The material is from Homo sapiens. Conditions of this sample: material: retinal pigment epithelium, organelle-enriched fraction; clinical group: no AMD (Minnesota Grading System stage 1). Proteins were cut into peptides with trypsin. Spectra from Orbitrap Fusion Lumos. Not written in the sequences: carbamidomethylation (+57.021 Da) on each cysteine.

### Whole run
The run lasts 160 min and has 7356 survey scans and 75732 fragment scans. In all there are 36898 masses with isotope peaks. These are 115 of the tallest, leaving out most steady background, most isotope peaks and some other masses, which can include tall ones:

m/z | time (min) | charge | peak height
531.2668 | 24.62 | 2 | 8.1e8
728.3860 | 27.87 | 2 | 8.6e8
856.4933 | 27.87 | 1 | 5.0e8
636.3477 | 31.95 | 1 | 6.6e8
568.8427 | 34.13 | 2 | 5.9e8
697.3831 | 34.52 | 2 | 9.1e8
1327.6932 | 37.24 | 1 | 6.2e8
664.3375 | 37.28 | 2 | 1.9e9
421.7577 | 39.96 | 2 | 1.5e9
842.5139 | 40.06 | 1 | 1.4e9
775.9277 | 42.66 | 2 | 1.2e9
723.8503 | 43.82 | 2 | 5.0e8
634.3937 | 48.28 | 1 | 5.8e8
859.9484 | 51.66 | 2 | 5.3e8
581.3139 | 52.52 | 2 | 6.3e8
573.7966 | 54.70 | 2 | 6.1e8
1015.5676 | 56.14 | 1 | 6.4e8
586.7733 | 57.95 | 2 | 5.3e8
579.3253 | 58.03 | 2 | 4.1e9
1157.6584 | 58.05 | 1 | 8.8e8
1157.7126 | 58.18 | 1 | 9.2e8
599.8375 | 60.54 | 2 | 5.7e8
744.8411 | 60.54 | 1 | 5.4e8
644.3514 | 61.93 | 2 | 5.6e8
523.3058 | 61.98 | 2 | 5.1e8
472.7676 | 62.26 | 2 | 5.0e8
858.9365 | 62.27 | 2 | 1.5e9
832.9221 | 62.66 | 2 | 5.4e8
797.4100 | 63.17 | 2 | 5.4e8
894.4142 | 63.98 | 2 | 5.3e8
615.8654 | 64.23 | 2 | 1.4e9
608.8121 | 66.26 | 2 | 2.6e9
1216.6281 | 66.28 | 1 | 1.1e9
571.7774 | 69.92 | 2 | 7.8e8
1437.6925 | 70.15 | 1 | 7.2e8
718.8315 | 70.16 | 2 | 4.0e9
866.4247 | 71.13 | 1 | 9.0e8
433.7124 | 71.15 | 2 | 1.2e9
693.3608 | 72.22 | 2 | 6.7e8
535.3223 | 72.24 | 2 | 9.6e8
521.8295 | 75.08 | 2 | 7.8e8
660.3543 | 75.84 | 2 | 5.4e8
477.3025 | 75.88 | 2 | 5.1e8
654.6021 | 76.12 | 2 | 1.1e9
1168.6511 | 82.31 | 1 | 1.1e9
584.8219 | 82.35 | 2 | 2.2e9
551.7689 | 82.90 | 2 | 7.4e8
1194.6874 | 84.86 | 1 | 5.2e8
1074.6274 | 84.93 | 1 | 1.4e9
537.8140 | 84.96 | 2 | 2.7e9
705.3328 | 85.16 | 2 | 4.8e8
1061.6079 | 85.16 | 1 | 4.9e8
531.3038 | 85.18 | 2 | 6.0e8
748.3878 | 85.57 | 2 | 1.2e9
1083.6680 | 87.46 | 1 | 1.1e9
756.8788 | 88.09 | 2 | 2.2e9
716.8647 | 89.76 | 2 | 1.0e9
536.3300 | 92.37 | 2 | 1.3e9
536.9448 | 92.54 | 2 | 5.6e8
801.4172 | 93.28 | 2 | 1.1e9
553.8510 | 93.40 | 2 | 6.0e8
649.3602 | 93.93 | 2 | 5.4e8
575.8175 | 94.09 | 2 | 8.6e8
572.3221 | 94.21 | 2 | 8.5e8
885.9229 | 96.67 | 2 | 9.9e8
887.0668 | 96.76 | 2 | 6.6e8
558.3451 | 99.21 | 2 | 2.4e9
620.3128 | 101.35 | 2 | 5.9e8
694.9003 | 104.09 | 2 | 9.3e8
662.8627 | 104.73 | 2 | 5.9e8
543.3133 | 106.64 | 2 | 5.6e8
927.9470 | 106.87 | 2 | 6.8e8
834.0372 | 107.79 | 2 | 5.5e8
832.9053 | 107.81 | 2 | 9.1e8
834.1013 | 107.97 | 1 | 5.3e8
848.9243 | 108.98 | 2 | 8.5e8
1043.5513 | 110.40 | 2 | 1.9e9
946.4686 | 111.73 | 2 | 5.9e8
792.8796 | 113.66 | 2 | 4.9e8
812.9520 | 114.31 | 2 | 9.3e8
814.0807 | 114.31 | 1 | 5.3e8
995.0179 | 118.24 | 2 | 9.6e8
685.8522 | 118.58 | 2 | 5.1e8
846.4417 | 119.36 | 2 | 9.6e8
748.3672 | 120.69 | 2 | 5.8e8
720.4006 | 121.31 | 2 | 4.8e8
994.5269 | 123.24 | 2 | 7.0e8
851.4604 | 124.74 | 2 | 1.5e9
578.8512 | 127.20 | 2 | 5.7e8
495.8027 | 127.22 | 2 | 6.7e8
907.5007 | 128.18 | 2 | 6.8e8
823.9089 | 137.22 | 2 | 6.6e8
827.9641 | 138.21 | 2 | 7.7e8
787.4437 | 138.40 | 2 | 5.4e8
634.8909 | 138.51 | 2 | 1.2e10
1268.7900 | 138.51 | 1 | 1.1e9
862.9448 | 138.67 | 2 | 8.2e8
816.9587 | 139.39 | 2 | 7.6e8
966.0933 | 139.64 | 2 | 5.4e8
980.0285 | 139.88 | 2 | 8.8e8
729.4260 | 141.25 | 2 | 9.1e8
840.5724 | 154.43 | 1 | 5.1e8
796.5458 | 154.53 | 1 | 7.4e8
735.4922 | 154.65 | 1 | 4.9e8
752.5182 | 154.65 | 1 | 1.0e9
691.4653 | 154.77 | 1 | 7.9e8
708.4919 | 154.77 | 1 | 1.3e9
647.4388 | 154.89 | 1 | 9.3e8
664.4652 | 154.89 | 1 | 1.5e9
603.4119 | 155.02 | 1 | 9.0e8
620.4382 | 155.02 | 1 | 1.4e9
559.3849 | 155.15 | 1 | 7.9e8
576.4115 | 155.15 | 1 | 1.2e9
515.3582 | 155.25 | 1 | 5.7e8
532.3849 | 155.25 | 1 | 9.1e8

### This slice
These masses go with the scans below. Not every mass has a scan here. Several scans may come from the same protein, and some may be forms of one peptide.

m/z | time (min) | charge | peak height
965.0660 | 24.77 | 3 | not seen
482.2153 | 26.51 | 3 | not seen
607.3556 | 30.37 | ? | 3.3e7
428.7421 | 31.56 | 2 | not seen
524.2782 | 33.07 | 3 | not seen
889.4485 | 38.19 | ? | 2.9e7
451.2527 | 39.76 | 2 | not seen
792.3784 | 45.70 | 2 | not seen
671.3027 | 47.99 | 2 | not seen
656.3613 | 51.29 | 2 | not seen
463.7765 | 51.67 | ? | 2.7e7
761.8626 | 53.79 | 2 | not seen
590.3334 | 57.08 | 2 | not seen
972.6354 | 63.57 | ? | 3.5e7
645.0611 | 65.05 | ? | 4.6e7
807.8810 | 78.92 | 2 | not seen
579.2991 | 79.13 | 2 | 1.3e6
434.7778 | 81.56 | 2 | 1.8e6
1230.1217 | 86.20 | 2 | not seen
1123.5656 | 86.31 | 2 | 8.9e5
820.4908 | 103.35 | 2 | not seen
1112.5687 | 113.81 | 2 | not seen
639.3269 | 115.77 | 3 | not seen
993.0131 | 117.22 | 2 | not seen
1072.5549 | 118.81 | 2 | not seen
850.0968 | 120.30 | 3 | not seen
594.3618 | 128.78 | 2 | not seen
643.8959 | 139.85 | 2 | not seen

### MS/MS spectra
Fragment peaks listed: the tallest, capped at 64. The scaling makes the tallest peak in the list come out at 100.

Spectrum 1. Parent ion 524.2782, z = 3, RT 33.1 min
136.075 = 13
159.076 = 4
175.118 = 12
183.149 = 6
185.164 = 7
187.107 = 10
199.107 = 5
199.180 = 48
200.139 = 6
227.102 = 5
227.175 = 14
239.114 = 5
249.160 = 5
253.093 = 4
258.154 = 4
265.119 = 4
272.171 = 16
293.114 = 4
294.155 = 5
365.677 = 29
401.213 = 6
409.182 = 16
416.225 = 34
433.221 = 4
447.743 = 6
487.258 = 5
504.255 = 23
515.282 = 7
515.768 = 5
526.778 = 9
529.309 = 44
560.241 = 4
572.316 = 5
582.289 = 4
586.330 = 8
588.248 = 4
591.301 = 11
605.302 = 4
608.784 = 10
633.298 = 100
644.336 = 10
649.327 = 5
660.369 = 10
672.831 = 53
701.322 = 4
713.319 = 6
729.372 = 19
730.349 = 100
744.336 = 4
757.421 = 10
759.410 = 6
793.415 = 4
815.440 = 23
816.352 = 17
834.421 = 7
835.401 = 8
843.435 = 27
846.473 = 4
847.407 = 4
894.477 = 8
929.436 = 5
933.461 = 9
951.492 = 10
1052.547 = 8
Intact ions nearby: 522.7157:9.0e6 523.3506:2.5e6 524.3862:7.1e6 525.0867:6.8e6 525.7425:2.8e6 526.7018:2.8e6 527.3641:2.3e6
First choice: ILYEGTHLDPERK
Conf.: firm, 99%
Labelled peaks: immonium Y (136.075) | a2+ (199.180) | b2+ (227.175) | y7++ (447.743) | y9++ (526.778) | y4+ (529.309) | y10-H2O++ (582.289) | y10++ (591.301) | y5+ (644.336) | y11++ (672.831) | y12++ (729.372) | y6+ (757.421) | y7+ (894.477) | y9+ (1052.547)
Further peaks fit a co-eluting peptide: RFEAEPLPENTNR, charge 3, m/z 524.93; its peaks: y1+ (175.118) | b3+ (433.221) | b4+ (504.255) | b5+ (633.298) | b6+ (730.349) | b7+ (843.435)

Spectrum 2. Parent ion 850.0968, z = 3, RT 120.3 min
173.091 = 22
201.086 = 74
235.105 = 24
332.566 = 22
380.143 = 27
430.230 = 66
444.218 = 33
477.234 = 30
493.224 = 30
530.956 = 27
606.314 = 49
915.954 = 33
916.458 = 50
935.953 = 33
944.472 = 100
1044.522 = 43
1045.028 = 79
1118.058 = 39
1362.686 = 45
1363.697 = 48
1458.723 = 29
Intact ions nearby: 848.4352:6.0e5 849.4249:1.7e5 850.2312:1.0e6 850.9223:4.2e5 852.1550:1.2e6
First choice: EALFSLGPEELGLFEDKDKPDAK
Conf.: good, 90%
Labelled peaks: a2+ (173.091) | b2+ (201.086) | int(FS) (235.105) | y4+ (430.230) | y16++ (915.954) | y8+ (916.458) | y17-NH3++ (935.953) | b9+ (944.472) | y19++ (1044.522) | y19++ 13C (1045.028) | y20++ (1118.058) | y12+ (1362.686) | y12+ 13C (1363.697) | y13-NH3+ (1458.723)

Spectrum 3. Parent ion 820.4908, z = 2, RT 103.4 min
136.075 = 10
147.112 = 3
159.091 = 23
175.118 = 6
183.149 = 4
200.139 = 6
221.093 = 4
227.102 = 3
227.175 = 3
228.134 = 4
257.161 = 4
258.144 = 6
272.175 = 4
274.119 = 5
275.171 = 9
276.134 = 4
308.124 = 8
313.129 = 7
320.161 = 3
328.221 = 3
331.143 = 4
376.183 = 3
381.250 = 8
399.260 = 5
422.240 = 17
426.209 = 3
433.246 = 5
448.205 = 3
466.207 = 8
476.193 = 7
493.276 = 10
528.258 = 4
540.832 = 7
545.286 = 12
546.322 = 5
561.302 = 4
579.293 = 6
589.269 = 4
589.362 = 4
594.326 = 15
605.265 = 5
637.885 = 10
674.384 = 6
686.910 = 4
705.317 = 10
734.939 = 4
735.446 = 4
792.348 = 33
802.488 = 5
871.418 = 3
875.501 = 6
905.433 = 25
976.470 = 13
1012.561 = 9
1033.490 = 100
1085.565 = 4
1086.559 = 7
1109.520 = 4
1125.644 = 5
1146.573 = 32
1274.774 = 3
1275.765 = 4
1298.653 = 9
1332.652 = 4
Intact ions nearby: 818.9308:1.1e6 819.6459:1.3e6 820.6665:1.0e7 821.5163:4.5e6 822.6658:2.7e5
First choice: GLPPPPPPLPPPLPPR isolated at M+1
Conf.: fair, 70%
Labelled peaks: y1+ (175.118) | y2+ (272.175) | y10++ (540.832) | y11++ (589.362) | y12++ (637.885) | y14++ (734.939) | y14++ 13C (735.446) | y12+ (1274.774)

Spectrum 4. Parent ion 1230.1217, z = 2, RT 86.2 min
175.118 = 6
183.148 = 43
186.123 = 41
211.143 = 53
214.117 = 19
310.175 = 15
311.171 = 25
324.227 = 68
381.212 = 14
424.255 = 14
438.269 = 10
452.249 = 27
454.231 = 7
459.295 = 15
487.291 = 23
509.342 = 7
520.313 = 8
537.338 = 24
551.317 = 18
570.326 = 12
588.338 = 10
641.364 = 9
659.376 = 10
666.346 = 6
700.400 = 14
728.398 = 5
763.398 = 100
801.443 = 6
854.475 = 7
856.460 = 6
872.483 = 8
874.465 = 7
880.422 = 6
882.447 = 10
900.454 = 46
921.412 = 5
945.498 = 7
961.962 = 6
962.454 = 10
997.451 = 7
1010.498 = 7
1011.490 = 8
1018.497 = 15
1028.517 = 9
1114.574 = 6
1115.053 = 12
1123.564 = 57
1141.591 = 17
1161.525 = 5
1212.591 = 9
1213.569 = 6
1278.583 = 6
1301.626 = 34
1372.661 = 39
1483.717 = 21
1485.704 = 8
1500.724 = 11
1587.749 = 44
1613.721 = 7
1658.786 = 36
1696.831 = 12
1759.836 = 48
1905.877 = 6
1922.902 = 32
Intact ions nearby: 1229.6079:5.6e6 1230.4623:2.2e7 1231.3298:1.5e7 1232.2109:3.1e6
First choice: NVPILYTASQACLQHPDVAAYK
Conf.: firm, 99%
Labelled peaks: int(PI-CO) (183.148) | a2+ (186.123) | int(PI) (211.143) | b2+ (214.117) | y2+ (310.175) | b3+ (311.171) | int(PIL) (324.227) | y3+ (381.212) | b4+ (424.255) | y4+ (452.249) | int(PDVAA) (454.231) | int(PILY) (487.291) | a5+ (509.342) | b5-NH3+ (520.313) | b5+ (537.338) | y5+ (551.317) | int(PILYT) (588.338) | int(PILYTA) (659.376) | y6+ (666.346) | b6+ (700.400) | y7+ (763.398) | b7+ (801.443) | b8-H2O+ (854.475) | b8+ (872.483) | y16++ (880.422) | y8-H2O+ (882.447) | y8+ (900.454) | y17++ (961.962) | y9-H2O+ (1010.498) | y9-NH3+ (1011.490) | y18++ (1018.497) | y9+ (1028.517) | y20-NH3++ (1115.053) | y20++ (1123.564) | y10+ (1141.591) | y11+ (1301.626) | y12+ (1372.661) | y13+ (1500.724) | y14+ (1587.749) | y15+ (1658.786) | b15+ (1696.831) | y16+ (1759.836) | y17-NH3+ (1905.877) | y17+ (1922.902)

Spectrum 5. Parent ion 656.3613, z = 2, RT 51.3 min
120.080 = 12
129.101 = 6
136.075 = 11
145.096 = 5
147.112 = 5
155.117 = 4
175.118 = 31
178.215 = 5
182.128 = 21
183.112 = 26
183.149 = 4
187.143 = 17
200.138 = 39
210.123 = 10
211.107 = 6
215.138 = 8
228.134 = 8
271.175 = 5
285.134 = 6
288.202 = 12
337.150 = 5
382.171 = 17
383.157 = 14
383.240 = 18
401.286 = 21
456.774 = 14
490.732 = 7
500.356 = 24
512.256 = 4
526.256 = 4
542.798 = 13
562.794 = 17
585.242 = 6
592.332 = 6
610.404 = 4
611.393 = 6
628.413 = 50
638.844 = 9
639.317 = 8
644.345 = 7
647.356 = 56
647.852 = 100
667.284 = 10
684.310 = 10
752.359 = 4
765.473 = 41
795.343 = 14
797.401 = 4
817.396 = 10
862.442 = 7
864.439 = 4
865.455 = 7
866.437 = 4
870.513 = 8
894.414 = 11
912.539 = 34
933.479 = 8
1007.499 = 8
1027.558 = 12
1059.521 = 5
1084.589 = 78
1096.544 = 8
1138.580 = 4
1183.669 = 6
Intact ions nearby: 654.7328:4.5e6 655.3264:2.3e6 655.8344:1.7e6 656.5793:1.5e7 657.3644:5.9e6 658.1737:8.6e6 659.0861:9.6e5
First choice: not identified

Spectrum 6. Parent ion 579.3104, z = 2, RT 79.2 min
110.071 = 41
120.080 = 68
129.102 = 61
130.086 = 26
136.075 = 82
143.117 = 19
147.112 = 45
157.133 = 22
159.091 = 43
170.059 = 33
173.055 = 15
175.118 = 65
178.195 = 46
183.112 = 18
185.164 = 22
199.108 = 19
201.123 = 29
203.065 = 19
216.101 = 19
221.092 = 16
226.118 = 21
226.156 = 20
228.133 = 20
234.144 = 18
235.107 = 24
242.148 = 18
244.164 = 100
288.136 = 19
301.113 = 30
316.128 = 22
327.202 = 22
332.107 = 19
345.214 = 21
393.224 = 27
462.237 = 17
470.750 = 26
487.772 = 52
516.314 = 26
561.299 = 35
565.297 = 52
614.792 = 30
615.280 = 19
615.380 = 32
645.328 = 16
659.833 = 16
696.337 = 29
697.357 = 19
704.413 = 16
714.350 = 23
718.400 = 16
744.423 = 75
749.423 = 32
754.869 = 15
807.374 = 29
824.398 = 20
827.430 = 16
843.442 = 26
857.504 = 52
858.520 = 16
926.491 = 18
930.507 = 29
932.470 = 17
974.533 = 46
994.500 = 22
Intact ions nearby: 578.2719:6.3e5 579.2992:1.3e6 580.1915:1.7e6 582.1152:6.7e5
First choice: DGQLEVILDR
Conf.: firm, 99%
Labelled peaks: b2+ (173.055) | y1+ (175.118) | b3+ (301.113) | y4+ (516.314) | y5+ (615.380) | y6+ (744.423) | y7+ (857.504)

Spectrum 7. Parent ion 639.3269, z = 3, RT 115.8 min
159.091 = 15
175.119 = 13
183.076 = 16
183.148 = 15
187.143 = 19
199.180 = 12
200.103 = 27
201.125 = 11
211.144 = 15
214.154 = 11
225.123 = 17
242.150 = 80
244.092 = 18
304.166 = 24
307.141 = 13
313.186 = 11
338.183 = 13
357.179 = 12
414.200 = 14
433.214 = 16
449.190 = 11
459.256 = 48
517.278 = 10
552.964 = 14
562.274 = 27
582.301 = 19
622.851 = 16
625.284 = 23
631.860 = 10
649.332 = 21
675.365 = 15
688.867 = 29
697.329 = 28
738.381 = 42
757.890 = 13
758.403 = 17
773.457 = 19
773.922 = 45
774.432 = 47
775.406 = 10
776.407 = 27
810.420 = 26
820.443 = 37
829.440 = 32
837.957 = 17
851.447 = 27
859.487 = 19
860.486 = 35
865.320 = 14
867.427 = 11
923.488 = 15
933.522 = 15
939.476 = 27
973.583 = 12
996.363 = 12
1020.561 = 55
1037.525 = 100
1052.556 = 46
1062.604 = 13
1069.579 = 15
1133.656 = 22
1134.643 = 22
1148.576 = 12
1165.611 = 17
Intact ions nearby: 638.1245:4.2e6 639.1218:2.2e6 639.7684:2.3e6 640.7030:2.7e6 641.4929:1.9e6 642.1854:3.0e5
First choice: AQTTPDHILYTLLNCR
Conf.: firm, 99%
Labelled peaks: y1+ (175.119) | b2-NH3+ (183.076) | b2+ (200.103) | y5++ (338.183) | y3+ (449.190) | y4+ (562.274) | y5+ (675.365) | y12++ (757.890) | y6-H2O+ (758.403) | y6+ (776.407) | y7+ (939.476) | y8+ (1052.556)
Further peaks fit a co-eluting peptide: GALQAVDQLSLFRPLCK, charge 3, m/z 639.35; its peaks: b3+ (242.150) | y2+ (307.141) | y4+ (517.278) | y6+ (820.443) | y8+ (1020.561)

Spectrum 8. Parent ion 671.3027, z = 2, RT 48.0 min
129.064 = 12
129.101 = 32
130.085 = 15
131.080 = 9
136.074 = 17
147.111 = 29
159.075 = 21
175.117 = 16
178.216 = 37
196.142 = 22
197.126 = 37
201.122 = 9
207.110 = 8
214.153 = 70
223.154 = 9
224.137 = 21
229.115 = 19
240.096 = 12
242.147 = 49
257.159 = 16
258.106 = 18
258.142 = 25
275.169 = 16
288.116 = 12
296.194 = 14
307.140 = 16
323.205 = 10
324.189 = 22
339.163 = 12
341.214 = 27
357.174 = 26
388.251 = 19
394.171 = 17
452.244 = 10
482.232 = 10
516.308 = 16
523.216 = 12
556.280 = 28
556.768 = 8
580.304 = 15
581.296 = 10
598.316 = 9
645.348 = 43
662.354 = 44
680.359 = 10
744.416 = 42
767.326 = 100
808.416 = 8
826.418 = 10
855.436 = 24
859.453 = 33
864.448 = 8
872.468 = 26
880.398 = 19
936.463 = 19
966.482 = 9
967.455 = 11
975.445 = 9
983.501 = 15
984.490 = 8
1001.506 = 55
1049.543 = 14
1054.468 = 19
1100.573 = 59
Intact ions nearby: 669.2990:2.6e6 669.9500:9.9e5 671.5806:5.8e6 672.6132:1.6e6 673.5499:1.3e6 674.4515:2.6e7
First choice: TGESSLPFESCK
Conf.: firm, 99%
Labelled peaks: y1-H2O+ (129.101) | y1-NH3+ (130.085) | a2+ (131.080) | y1+ (147.111) | b2+ (159.075) | b3+ (288.116) | y2+ (307.140) | y3+ (394.171) | y4+ (523.216) | y6+ (767.326) | y8+ (967.455) | y9+ (1054.468)
Further peaks fit a co-eluting peptide: QLVEQVEQIQK, charge 2, m/z 671.37; its peaks: b2+ (242.147) | y2+ (275.169) | b3+ (341.214) | y3+ (388.251) | y4+ (516.308) | b5+ (598.316) | y5+ (645.348) | y6+ (744.416) | b7+ (826.418) | y7+ (872.468)

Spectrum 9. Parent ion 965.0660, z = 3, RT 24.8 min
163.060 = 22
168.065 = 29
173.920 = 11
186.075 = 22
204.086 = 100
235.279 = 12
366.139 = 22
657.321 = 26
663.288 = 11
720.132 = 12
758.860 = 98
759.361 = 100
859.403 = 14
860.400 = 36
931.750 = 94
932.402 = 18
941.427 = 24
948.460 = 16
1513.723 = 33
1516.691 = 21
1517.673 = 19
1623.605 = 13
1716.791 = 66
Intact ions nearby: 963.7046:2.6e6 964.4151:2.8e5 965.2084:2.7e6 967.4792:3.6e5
First choice: unknown

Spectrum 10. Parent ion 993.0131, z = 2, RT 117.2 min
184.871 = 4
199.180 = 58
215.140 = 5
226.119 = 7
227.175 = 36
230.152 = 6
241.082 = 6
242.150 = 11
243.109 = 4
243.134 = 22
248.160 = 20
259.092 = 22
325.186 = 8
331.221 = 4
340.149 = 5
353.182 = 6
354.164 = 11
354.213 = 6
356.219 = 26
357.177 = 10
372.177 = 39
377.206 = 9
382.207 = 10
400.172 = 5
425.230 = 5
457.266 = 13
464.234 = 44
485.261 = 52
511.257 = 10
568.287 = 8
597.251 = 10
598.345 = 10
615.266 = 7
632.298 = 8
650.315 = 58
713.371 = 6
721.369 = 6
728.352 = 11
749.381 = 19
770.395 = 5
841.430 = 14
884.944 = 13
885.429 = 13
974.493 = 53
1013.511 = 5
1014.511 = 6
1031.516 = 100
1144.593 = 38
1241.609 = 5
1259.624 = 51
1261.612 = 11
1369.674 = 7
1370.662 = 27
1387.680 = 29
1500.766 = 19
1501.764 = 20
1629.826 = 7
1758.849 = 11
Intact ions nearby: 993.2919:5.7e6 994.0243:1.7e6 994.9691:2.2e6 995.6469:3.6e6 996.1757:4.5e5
First choice: IIEELQDLGPQVWSETK
Conf.: firm, 99%
Labelled peaks: a2+ (199.180) | int(IE-CO) (215.140) | int(PQ) (226.119) | b2+ (227.175) | y2-H2O+ (230.152) | int(EE-H2O) (241.082) | int(LQ) (242.150) | int(IE) (243.134) | y2+ (248.160) | int(EE) (259.092) | int(PQV) (325.186) | int(IEE-H2O) (354.164) | b3+ (356.219) | int(LQD) (357.177) | int(IEE) (372.177) | y3+ (377.206) | int(GPQV) (382.207) | a4+ (457.266) | y4+ (464.234) | b4+ (485.261) | b5+ (598.345) | y5-H2O+ (632.298) | y5+ (650.315) | y6+ (749.381) | b7+ (841.430) | y8+ (974.493) | y9-H2O+ (1013.511) | y9-H2O+ 13C (1014.511) | y9+ (1031.516) | y10+ (1144.593) | y11-H2O+ (1241.609) | y11+ (1259.624) | y12-H2O+ (1369.674) | y12-NH3+ (1370.662) | y12+ (1387.680) | y13+ (1500.766) | y13+ 13C (1501.764) | y14+ (1629.826) | y15+ (1758.849)

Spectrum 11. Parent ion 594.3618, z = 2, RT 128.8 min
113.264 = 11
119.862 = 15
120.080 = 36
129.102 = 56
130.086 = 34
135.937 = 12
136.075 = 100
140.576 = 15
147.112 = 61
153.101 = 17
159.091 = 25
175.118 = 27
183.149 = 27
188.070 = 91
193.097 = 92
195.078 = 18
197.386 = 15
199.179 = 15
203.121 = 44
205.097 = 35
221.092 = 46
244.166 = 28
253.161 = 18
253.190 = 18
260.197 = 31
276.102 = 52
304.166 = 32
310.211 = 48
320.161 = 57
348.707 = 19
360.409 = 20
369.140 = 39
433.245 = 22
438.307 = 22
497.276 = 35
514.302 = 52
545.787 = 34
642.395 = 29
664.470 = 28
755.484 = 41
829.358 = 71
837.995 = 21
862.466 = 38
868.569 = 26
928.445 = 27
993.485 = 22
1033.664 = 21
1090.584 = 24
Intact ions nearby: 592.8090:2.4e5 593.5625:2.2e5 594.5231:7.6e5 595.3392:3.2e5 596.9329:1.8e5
First choice: GYVIIKPLVW
Conf.: firm, 99%
Labelled peaks: immonium Y (136.075) | immonium W (159.091) | a2+ (193.097) | y1+ (205.097) | b2+ (221.092) | y2+ (304.166) | int(PLV) (310.211) | b3+ (320.161) | b4+ (433.245) | int(KPLV) (438.307) | y4+ (514.302) | y5+ (642.395) | y6+ (755.484) | y7+ (868.569)

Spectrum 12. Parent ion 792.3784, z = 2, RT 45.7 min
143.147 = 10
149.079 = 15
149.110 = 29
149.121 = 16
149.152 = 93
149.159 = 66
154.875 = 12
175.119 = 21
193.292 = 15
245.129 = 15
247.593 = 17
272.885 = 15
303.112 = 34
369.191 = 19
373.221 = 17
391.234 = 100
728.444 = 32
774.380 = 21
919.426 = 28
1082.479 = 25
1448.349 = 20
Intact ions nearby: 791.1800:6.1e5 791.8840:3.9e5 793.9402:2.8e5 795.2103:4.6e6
First choice: KLMEYPAEENGFR
Conf.: good, 90%
Labelled peaks: y1+ (175.119) | b3+ (373.221) | y8+ (919.426) | y9+ (1082.479)

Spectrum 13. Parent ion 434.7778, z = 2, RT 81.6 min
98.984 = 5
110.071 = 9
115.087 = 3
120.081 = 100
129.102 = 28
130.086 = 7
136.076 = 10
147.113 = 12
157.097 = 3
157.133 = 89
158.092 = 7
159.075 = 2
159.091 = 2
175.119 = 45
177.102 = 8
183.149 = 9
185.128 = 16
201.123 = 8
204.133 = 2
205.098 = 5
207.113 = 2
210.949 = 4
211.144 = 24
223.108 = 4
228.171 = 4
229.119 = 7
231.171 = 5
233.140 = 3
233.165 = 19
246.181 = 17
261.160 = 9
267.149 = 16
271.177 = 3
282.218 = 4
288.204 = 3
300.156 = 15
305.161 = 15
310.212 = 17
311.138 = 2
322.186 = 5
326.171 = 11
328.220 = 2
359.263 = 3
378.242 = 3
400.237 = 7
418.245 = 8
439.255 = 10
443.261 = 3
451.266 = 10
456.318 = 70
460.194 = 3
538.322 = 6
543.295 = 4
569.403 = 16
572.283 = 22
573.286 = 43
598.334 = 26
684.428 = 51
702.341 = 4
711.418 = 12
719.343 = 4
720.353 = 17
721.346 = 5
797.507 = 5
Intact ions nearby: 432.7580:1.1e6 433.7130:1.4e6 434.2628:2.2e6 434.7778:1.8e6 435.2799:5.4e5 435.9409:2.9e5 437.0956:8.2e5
First choice: ALDIPLVK
Conf.: firm, 99%
Labelled peaks: y1-H2O+ (129.102) | y1-NH3+ (130.086) | y1+ (147.113) | a2+ (157.133) | b2+ (185.128) | y2-H2O+ (228.171) | y2+ (246.181) | b3+ (300.156) | int(PLV) (310.212) | int(DIP) (326.171) | y3+ (359.263) | int(LDIP) (439.255) | y4+ (456.318) | y5+ (569.403) | y6+ (684.428) | y7+ (797.507)

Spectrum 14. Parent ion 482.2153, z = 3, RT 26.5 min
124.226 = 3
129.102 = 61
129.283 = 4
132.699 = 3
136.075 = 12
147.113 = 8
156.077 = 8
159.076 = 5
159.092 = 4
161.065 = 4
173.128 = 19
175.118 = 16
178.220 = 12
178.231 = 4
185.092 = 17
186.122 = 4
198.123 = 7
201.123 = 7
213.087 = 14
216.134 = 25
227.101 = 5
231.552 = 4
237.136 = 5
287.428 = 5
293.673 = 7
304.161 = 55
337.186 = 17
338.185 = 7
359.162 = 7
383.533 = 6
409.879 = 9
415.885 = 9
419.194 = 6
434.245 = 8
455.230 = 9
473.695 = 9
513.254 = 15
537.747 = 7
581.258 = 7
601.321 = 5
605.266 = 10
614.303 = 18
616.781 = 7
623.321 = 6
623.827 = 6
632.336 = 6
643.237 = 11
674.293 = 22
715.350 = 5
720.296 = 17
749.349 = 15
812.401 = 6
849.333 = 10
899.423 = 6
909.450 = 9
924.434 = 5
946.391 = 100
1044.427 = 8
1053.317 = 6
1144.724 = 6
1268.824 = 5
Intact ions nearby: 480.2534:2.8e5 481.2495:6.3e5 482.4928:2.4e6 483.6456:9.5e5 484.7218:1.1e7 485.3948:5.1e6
First choice: PDASKPEDWDER
Conf.: firm, 99%
Labelled peaks: int(AS) (159.076) | immonium W (159.092) | y1+ (175.118) | a2+ (185.092) | int(SK-H2O) (198.123) | b2+ (213.087) | int(SK) (216.134) | int(PE) (227.101) | y2+ (304.161) | y3+ (419.194) | y7++ (473.695) | y8++ (537.747) | y9++ (581.258) | y4+ (605.266) | y10++ (616.781) | int(PEDWD) (643.237) | y11++ (674.293) | y5+ (720.296) | y6+ (849.333) | y7+ (946.391)

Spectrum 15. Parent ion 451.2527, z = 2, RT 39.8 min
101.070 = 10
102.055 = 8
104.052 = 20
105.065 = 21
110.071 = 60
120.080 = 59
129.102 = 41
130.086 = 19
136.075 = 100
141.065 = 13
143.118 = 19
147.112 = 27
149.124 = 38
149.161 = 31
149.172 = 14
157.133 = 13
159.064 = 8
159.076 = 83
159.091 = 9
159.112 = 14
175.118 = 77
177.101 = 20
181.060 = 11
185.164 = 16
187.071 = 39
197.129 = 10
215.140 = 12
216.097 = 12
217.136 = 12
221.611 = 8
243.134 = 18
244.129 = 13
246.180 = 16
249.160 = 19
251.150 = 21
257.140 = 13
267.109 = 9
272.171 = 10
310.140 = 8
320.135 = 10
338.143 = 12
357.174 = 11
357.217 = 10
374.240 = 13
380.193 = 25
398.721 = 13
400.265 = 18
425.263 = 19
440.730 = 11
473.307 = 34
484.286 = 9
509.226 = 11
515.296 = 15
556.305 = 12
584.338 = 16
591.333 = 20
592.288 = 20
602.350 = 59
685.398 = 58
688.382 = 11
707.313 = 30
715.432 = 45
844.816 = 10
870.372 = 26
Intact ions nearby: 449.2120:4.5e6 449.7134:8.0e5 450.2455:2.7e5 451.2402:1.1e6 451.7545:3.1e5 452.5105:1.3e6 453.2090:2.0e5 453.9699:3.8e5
First choice: DALEVQVK
Conf.: firm, 99%
Labelled peaks: immonium Q (101.070) | immonium E (102.055) | y1-H2O+ (129.102) | y1-NH3+ (130.086) | y1+ (147.112) | a2+ (159.076) | b2+ (187.071) | y2+ (246.180) | int(EVQ) (357.174) | y3-NH3+ (357.217) | y3+ (374.240) | y4+ (473.307) | y5-H2O+ (584.338) | y5+ (602.350) | y6+ (715.432)

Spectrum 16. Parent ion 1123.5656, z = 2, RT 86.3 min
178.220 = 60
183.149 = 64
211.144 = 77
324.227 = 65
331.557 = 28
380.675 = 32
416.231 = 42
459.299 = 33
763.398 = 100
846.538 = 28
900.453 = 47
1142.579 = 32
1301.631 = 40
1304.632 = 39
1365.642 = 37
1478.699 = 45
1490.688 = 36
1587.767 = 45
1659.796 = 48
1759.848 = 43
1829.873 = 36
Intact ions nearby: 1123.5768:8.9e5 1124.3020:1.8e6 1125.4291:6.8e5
Relative to scan 4, this peptide measures about 213.11 Da lighter. Shared peaks include that scan's y7+, y8+, y11+, y14+ and y16+. Moved by the same mass: that scan's b4+ to 211.144 (b2+ here), b5+ to 324.227 (b3+ here).
First choice: PILYTASQACLQHPDVAAYK
Conf.: good, 90%
Labelled peaks: a2+ (183.149) | b2+ (211.144) | b3+ (324.227) | y7+ (763.398) | y8+ (900.453) | y11+ (1301.631) | y14+ (1587.767) | y16+ (1759.848)

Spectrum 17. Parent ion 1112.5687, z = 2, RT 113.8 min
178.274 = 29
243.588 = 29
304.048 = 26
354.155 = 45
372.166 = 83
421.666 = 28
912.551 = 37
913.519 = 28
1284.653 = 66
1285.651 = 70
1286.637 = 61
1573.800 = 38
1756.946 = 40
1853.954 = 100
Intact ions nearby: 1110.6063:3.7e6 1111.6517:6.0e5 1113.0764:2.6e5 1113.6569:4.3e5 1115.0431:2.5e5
First choice: SFHPLASSLPCDFHLLNLR
Conf.: tentative, 60%
Labelled peaks: b3-H2O+ (354.155) | b3+ (372.166) | y7+ (912.551) | y10+ (1284.653) | y10+ 13C (1285.651)

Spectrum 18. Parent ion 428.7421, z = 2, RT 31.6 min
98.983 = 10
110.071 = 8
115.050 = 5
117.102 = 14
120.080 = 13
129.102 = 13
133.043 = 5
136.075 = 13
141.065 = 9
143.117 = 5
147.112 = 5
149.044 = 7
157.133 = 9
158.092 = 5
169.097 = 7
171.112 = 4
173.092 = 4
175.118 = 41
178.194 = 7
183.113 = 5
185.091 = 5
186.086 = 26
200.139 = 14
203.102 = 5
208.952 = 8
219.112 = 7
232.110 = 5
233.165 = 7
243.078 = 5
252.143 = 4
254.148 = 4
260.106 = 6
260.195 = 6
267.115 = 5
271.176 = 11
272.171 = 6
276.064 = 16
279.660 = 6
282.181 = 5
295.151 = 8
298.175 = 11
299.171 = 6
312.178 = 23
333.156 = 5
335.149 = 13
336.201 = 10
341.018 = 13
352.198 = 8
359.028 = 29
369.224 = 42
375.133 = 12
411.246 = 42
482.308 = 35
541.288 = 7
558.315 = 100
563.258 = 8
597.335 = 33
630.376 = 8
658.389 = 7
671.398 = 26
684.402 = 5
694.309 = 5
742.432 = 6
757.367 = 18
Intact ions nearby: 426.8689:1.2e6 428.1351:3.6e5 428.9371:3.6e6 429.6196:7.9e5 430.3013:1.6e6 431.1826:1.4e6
First choice: GGALFVHR
Conf.: firm, 99%
Labelled peaks: immonium H (110.071) | b2+ (115.050) | immonium F (120.080) | a3+ (158.092) | y1+ (175.118) | b3+ (186.086) | a4+ (271.176) | y4++ (279.660) | y2-NH3+ (295.151) | b4+ (299.171) | y2+ (312.178) | y5++ (336.201) | y3+ (411.246) | y4-NH3+ (541.288) | y4+ (558.315) | y5+ (671.398) | y6+ (742.432)

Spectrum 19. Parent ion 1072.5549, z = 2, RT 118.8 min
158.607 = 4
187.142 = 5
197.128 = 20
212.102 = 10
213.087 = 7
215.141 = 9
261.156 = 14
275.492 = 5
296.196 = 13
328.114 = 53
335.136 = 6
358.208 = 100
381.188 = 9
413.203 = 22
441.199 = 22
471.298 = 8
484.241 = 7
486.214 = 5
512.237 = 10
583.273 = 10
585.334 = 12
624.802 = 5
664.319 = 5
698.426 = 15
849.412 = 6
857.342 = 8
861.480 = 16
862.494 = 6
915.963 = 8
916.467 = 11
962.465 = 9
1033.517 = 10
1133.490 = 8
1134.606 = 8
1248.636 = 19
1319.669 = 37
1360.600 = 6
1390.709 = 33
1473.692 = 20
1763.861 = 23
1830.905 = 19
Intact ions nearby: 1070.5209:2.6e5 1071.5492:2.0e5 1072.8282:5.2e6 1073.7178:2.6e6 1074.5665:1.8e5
First choice: LTVPDDIAANCIYLNIPNK
Conf.: firm, 99%
Labelled peaks: a2+ (187.142) | b2-H2O+ (197.128) | int(PN) (212.102) | int(PD) (213.087) | b2+ (215.141) | y2+ (261.156) | b3-H2O+ (296.196) | int(PDD) (328.114) | y3+ (358.208) | int(TVPD) (413.203) | int(PDDI) (441.199) | y4+ (471.298) | int(PDDIA) (512.237) | int(PDDIAA) (583.273) | y5+ (585.334) | y6+ (698.426) | y7+ (861.480) | y16++ (915.963) | y16++ 13C (916.467) | y9+ (1134.606) | y10+ (1248.636) | y11+ (1319.669) | y12+ (1390.709) | y16+ (1830.905)

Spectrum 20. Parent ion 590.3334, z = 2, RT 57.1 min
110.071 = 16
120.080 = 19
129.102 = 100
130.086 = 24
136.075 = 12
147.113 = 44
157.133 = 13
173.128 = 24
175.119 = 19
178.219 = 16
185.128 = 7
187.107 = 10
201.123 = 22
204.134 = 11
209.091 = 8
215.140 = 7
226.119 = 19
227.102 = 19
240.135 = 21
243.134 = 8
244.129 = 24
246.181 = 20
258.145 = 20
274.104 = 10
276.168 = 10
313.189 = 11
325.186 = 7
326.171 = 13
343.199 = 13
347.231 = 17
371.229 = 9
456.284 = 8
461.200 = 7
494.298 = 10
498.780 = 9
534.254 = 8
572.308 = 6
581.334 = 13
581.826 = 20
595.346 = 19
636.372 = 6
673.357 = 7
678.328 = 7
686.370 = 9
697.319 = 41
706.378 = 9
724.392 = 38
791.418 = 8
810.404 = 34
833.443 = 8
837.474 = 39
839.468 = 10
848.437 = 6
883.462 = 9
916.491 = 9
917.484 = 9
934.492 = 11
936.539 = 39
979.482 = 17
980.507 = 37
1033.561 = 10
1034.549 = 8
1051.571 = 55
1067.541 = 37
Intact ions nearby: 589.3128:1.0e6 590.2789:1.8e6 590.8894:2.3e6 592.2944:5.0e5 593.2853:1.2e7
First choice: KDVLETFTVK
Conf.: firm, 99%
Labelled peaks: immonium F (120.080) | y1-H2O+ (129.102) | y1-NH3+ (130.086) | y1+ (147.113) | int(LE-CO) (215.140) | b2-H2O+ (226.119) | b2-NH3+ (227.102) | int(LE) (243.134) | b2+ (244.129) | y2+ (246.181) | b3-H2O+ (325.186) | b3-NH3+ (326.171) | b3+ (343.199) | y3+ (347.231) | b4+ (456.284) | y4+ (494.298) | prec-H2O++ (581.334) | prec-NH3++ (581.826) | y5+ (595.346) | b6+ (686.370) | y6-H2O+ (706.378) | y6+ (724.392) | b7+ (833.443) | y7+ (837.474) | b8-H2O+ (916.491) | b8+ (934.492) | y8+ (936.539) | b9+ (1033.561) | y9-NH3+ (1034.549) | y9+ (1051.571)
Further peaks fit a co-eluting peptide: ISGLIYEETR, charge 2, m/z 590.81; its peaks: y1+ (175.119) | b2+ (201.123) | b3+ (258.145) | y2+ (276.168) | b4+ (371.229) | y4+ (534.254) | y5+ (697.319) | y6+ (810.404) | y8+ (980.507) | y9+ (1067.541)

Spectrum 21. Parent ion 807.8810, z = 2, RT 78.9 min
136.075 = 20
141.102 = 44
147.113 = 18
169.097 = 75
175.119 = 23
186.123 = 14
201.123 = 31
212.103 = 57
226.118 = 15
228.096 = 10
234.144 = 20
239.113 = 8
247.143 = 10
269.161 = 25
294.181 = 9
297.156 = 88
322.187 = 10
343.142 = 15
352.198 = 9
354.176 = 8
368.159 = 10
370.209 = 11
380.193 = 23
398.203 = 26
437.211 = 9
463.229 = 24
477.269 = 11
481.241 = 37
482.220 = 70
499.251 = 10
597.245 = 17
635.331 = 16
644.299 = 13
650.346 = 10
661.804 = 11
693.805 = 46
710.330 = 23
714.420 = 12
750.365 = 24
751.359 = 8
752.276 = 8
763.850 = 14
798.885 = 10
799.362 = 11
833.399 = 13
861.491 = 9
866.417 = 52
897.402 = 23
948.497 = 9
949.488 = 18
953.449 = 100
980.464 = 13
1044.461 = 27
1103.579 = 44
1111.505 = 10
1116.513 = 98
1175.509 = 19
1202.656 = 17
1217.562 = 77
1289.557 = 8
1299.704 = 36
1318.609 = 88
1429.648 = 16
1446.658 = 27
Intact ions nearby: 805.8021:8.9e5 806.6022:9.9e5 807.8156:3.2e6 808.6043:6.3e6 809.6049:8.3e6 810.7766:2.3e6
First choice: unassigned
Seems to contain ions of: DIPNMFM(+15.99)DSAGSVSK, charge 2, m/z 807.86; its peaks: y1+ (147.113) | y2+ (234.144) | y5+ (477.269) | y8+ (750.365) | y9+ (897.402) | y10+ (1044.461) | y11+ (1175.509) | y12+ (1289.557)

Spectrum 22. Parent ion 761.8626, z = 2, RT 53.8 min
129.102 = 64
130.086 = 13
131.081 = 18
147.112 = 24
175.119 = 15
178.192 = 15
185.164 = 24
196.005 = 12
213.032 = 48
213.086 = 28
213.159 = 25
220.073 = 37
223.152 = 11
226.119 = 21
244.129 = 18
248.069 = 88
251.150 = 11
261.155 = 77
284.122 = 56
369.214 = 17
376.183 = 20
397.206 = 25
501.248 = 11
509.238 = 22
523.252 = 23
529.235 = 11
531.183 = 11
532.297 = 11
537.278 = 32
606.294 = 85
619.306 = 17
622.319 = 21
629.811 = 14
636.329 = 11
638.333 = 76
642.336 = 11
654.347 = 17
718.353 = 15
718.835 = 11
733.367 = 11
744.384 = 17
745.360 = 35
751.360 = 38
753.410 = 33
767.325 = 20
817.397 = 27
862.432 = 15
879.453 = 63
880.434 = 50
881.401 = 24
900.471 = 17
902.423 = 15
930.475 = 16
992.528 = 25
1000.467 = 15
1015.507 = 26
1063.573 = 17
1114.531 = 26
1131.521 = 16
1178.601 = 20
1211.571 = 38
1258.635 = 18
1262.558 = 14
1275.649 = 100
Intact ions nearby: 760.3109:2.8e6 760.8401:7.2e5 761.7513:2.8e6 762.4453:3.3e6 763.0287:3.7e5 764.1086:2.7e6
First choice: SCPDAIKEVFDNK
Conf.: firm, 99%
Labelled peaks: y1-H2O+ (129.102) | y1-NH3+ (130.086) | y1+ (147.112) | int(PD) (213.086) | a2+ (220.073) | y2-NH3+ (244.129) | b2+ (248.069) | y2+ (261.155) | int(PDA) (284.122) | y3+ (376.183) | int(PDAI) (397.206) | y4+ (523.252) | b5+ (531.183) | y9++ (532.297) | y5+ (622.319) | y11-NH3++ (629.811) | y11++ (638.333) | int(PDAIKE) (654.347) | y12++ (718.353) | y6+ (751.360) | y7-NH3+ (862.432) | y7+ (879.453) | y8+ (992.528) | b9+ (1000.467) | y9+ (1063.573) | y10+ (1178.601) | y11-NH3+ (1258.635) | b11+ (1262.558) | y11+ (1275.649)

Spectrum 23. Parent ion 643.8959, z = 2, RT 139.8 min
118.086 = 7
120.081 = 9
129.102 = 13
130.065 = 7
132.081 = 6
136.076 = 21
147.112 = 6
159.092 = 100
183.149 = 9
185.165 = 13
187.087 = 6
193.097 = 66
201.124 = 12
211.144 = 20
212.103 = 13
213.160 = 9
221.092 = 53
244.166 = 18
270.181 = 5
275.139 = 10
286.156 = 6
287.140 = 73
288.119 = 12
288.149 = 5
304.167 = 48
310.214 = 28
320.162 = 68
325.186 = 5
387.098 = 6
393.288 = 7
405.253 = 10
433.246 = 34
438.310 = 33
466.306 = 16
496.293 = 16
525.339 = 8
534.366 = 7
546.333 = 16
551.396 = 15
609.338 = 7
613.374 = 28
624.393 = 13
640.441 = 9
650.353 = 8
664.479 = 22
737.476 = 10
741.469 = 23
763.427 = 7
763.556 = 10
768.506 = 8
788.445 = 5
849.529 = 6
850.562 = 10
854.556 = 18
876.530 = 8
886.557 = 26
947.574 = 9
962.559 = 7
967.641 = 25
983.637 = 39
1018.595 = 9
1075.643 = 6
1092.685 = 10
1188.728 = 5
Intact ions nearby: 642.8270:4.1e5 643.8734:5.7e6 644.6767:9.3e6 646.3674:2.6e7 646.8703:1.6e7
Compared with scan 11, the neutral mass is about 99.07 Da heavier. Recurring here: that scan's b2+, b3+ and b4+. Shifted by that mass: that scan's y1+ to 304.167 (y2+ here), y4+ to 613.374 (y5+ here), y5+ to 741.469 (y6+ here), y6+ to 854.556 (y7+ here), y7+ to 967.641 (y8+ here).
First choice: GYVIIKPLVWV
Conf.: firm, 99%
Labelled peaks: y1+ (118.086) | immonium Y (136.076) | immonium W (159.092) | int(PL-CO) (183.149) | int(VI-CO) (185.165) | a2+ (193.097) | int(PL) (211.144) | int(VI) (213.160) | b2+ (221.092) | y2-H2O+ (286.156) | y2+ (304.167) | int(PLV) (310.214) | b3+ (320.162) | a4+ (405.253) | b4+ (433.246) | int(KPLV) (438.310) | int(PLVW) (496.293) | y9-NH3++ (525.339) | b5+ (546.333) | y5+ (613.374) | y6+ (741.469) | y7+ (854.556) | y8+ (967.641) | b9+ (983.637)

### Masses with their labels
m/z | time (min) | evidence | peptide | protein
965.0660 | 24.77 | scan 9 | unknown | -
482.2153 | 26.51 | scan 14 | PDASKPEDWDER | CALR
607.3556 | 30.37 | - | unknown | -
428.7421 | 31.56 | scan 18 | GGALFVHR | NDUFV2
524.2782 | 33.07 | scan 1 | ILYEGTHLDPERK | COX20
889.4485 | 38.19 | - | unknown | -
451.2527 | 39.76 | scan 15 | DALEVQVK | UNK
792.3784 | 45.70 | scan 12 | KLMEYPAEENGFR | ATG5
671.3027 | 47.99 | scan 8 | TGESSLPFESCK | ABCC9
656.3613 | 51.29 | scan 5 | unknown | -
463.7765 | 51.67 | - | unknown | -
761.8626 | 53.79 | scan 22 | SCPDAIKEVFDNK | CD9
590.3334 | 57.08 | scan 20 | KDVLETFTVK | CD9
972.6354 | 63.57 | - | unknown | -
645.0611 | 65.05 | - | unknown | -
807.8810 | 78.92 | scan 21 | unknown | -
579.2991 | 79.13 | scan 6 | DGQLEVILDR | MAN2A2
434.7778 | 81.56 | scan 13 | ALDIPLVK | PRPF8
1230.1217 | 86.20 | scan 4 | NVPILYTASQACLQHPDVAAYK | CTNNA1
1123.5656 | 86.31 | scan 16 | PILYTASQACLQHPDVAAYK | CTNNA1
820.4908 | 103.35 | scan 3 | GLPPPPPPLPPPLPPR isolated at M+1 (uncertain) | DTX3, if the peptide is right
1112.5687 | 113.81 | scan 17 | SFHPLASSLPCDFHLLNLR (uncertain) | MAN2A2, if the peptide is right
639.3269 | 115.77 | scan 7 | AQTTPDHILYTLLNCR | DIP2C
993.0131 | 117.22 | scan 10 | IIEELQDLGPQVWSETK | OS9
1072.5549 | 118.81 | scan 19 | LTVPDDIAANCIYLNIPNK | DDAH1
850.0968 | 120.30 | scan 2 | EALFSLGPEELGLFEDKDKPDAK | USP40
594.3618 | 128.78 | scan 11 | GYVIIKPLVW | APCS
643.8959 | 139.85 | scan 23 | GYVIIKPLVWV | APCS

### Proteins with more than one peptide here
- Scans 4 and 16: 2 peptides of Catenin alpha-1 (CTNNA1, P35221). These scans cover residues 217-238 of its 906 residues.
- Scans 11 and 23: 2 peptides of Serum amyloid P-component (APCS, P02743). These scans cover residues 213-223 of its 223 residues.
- Scans 20 and 22: 2 peptides of CD9 antigen (CD9, P21926). These scans cover residues 170-192 of its 228 residues.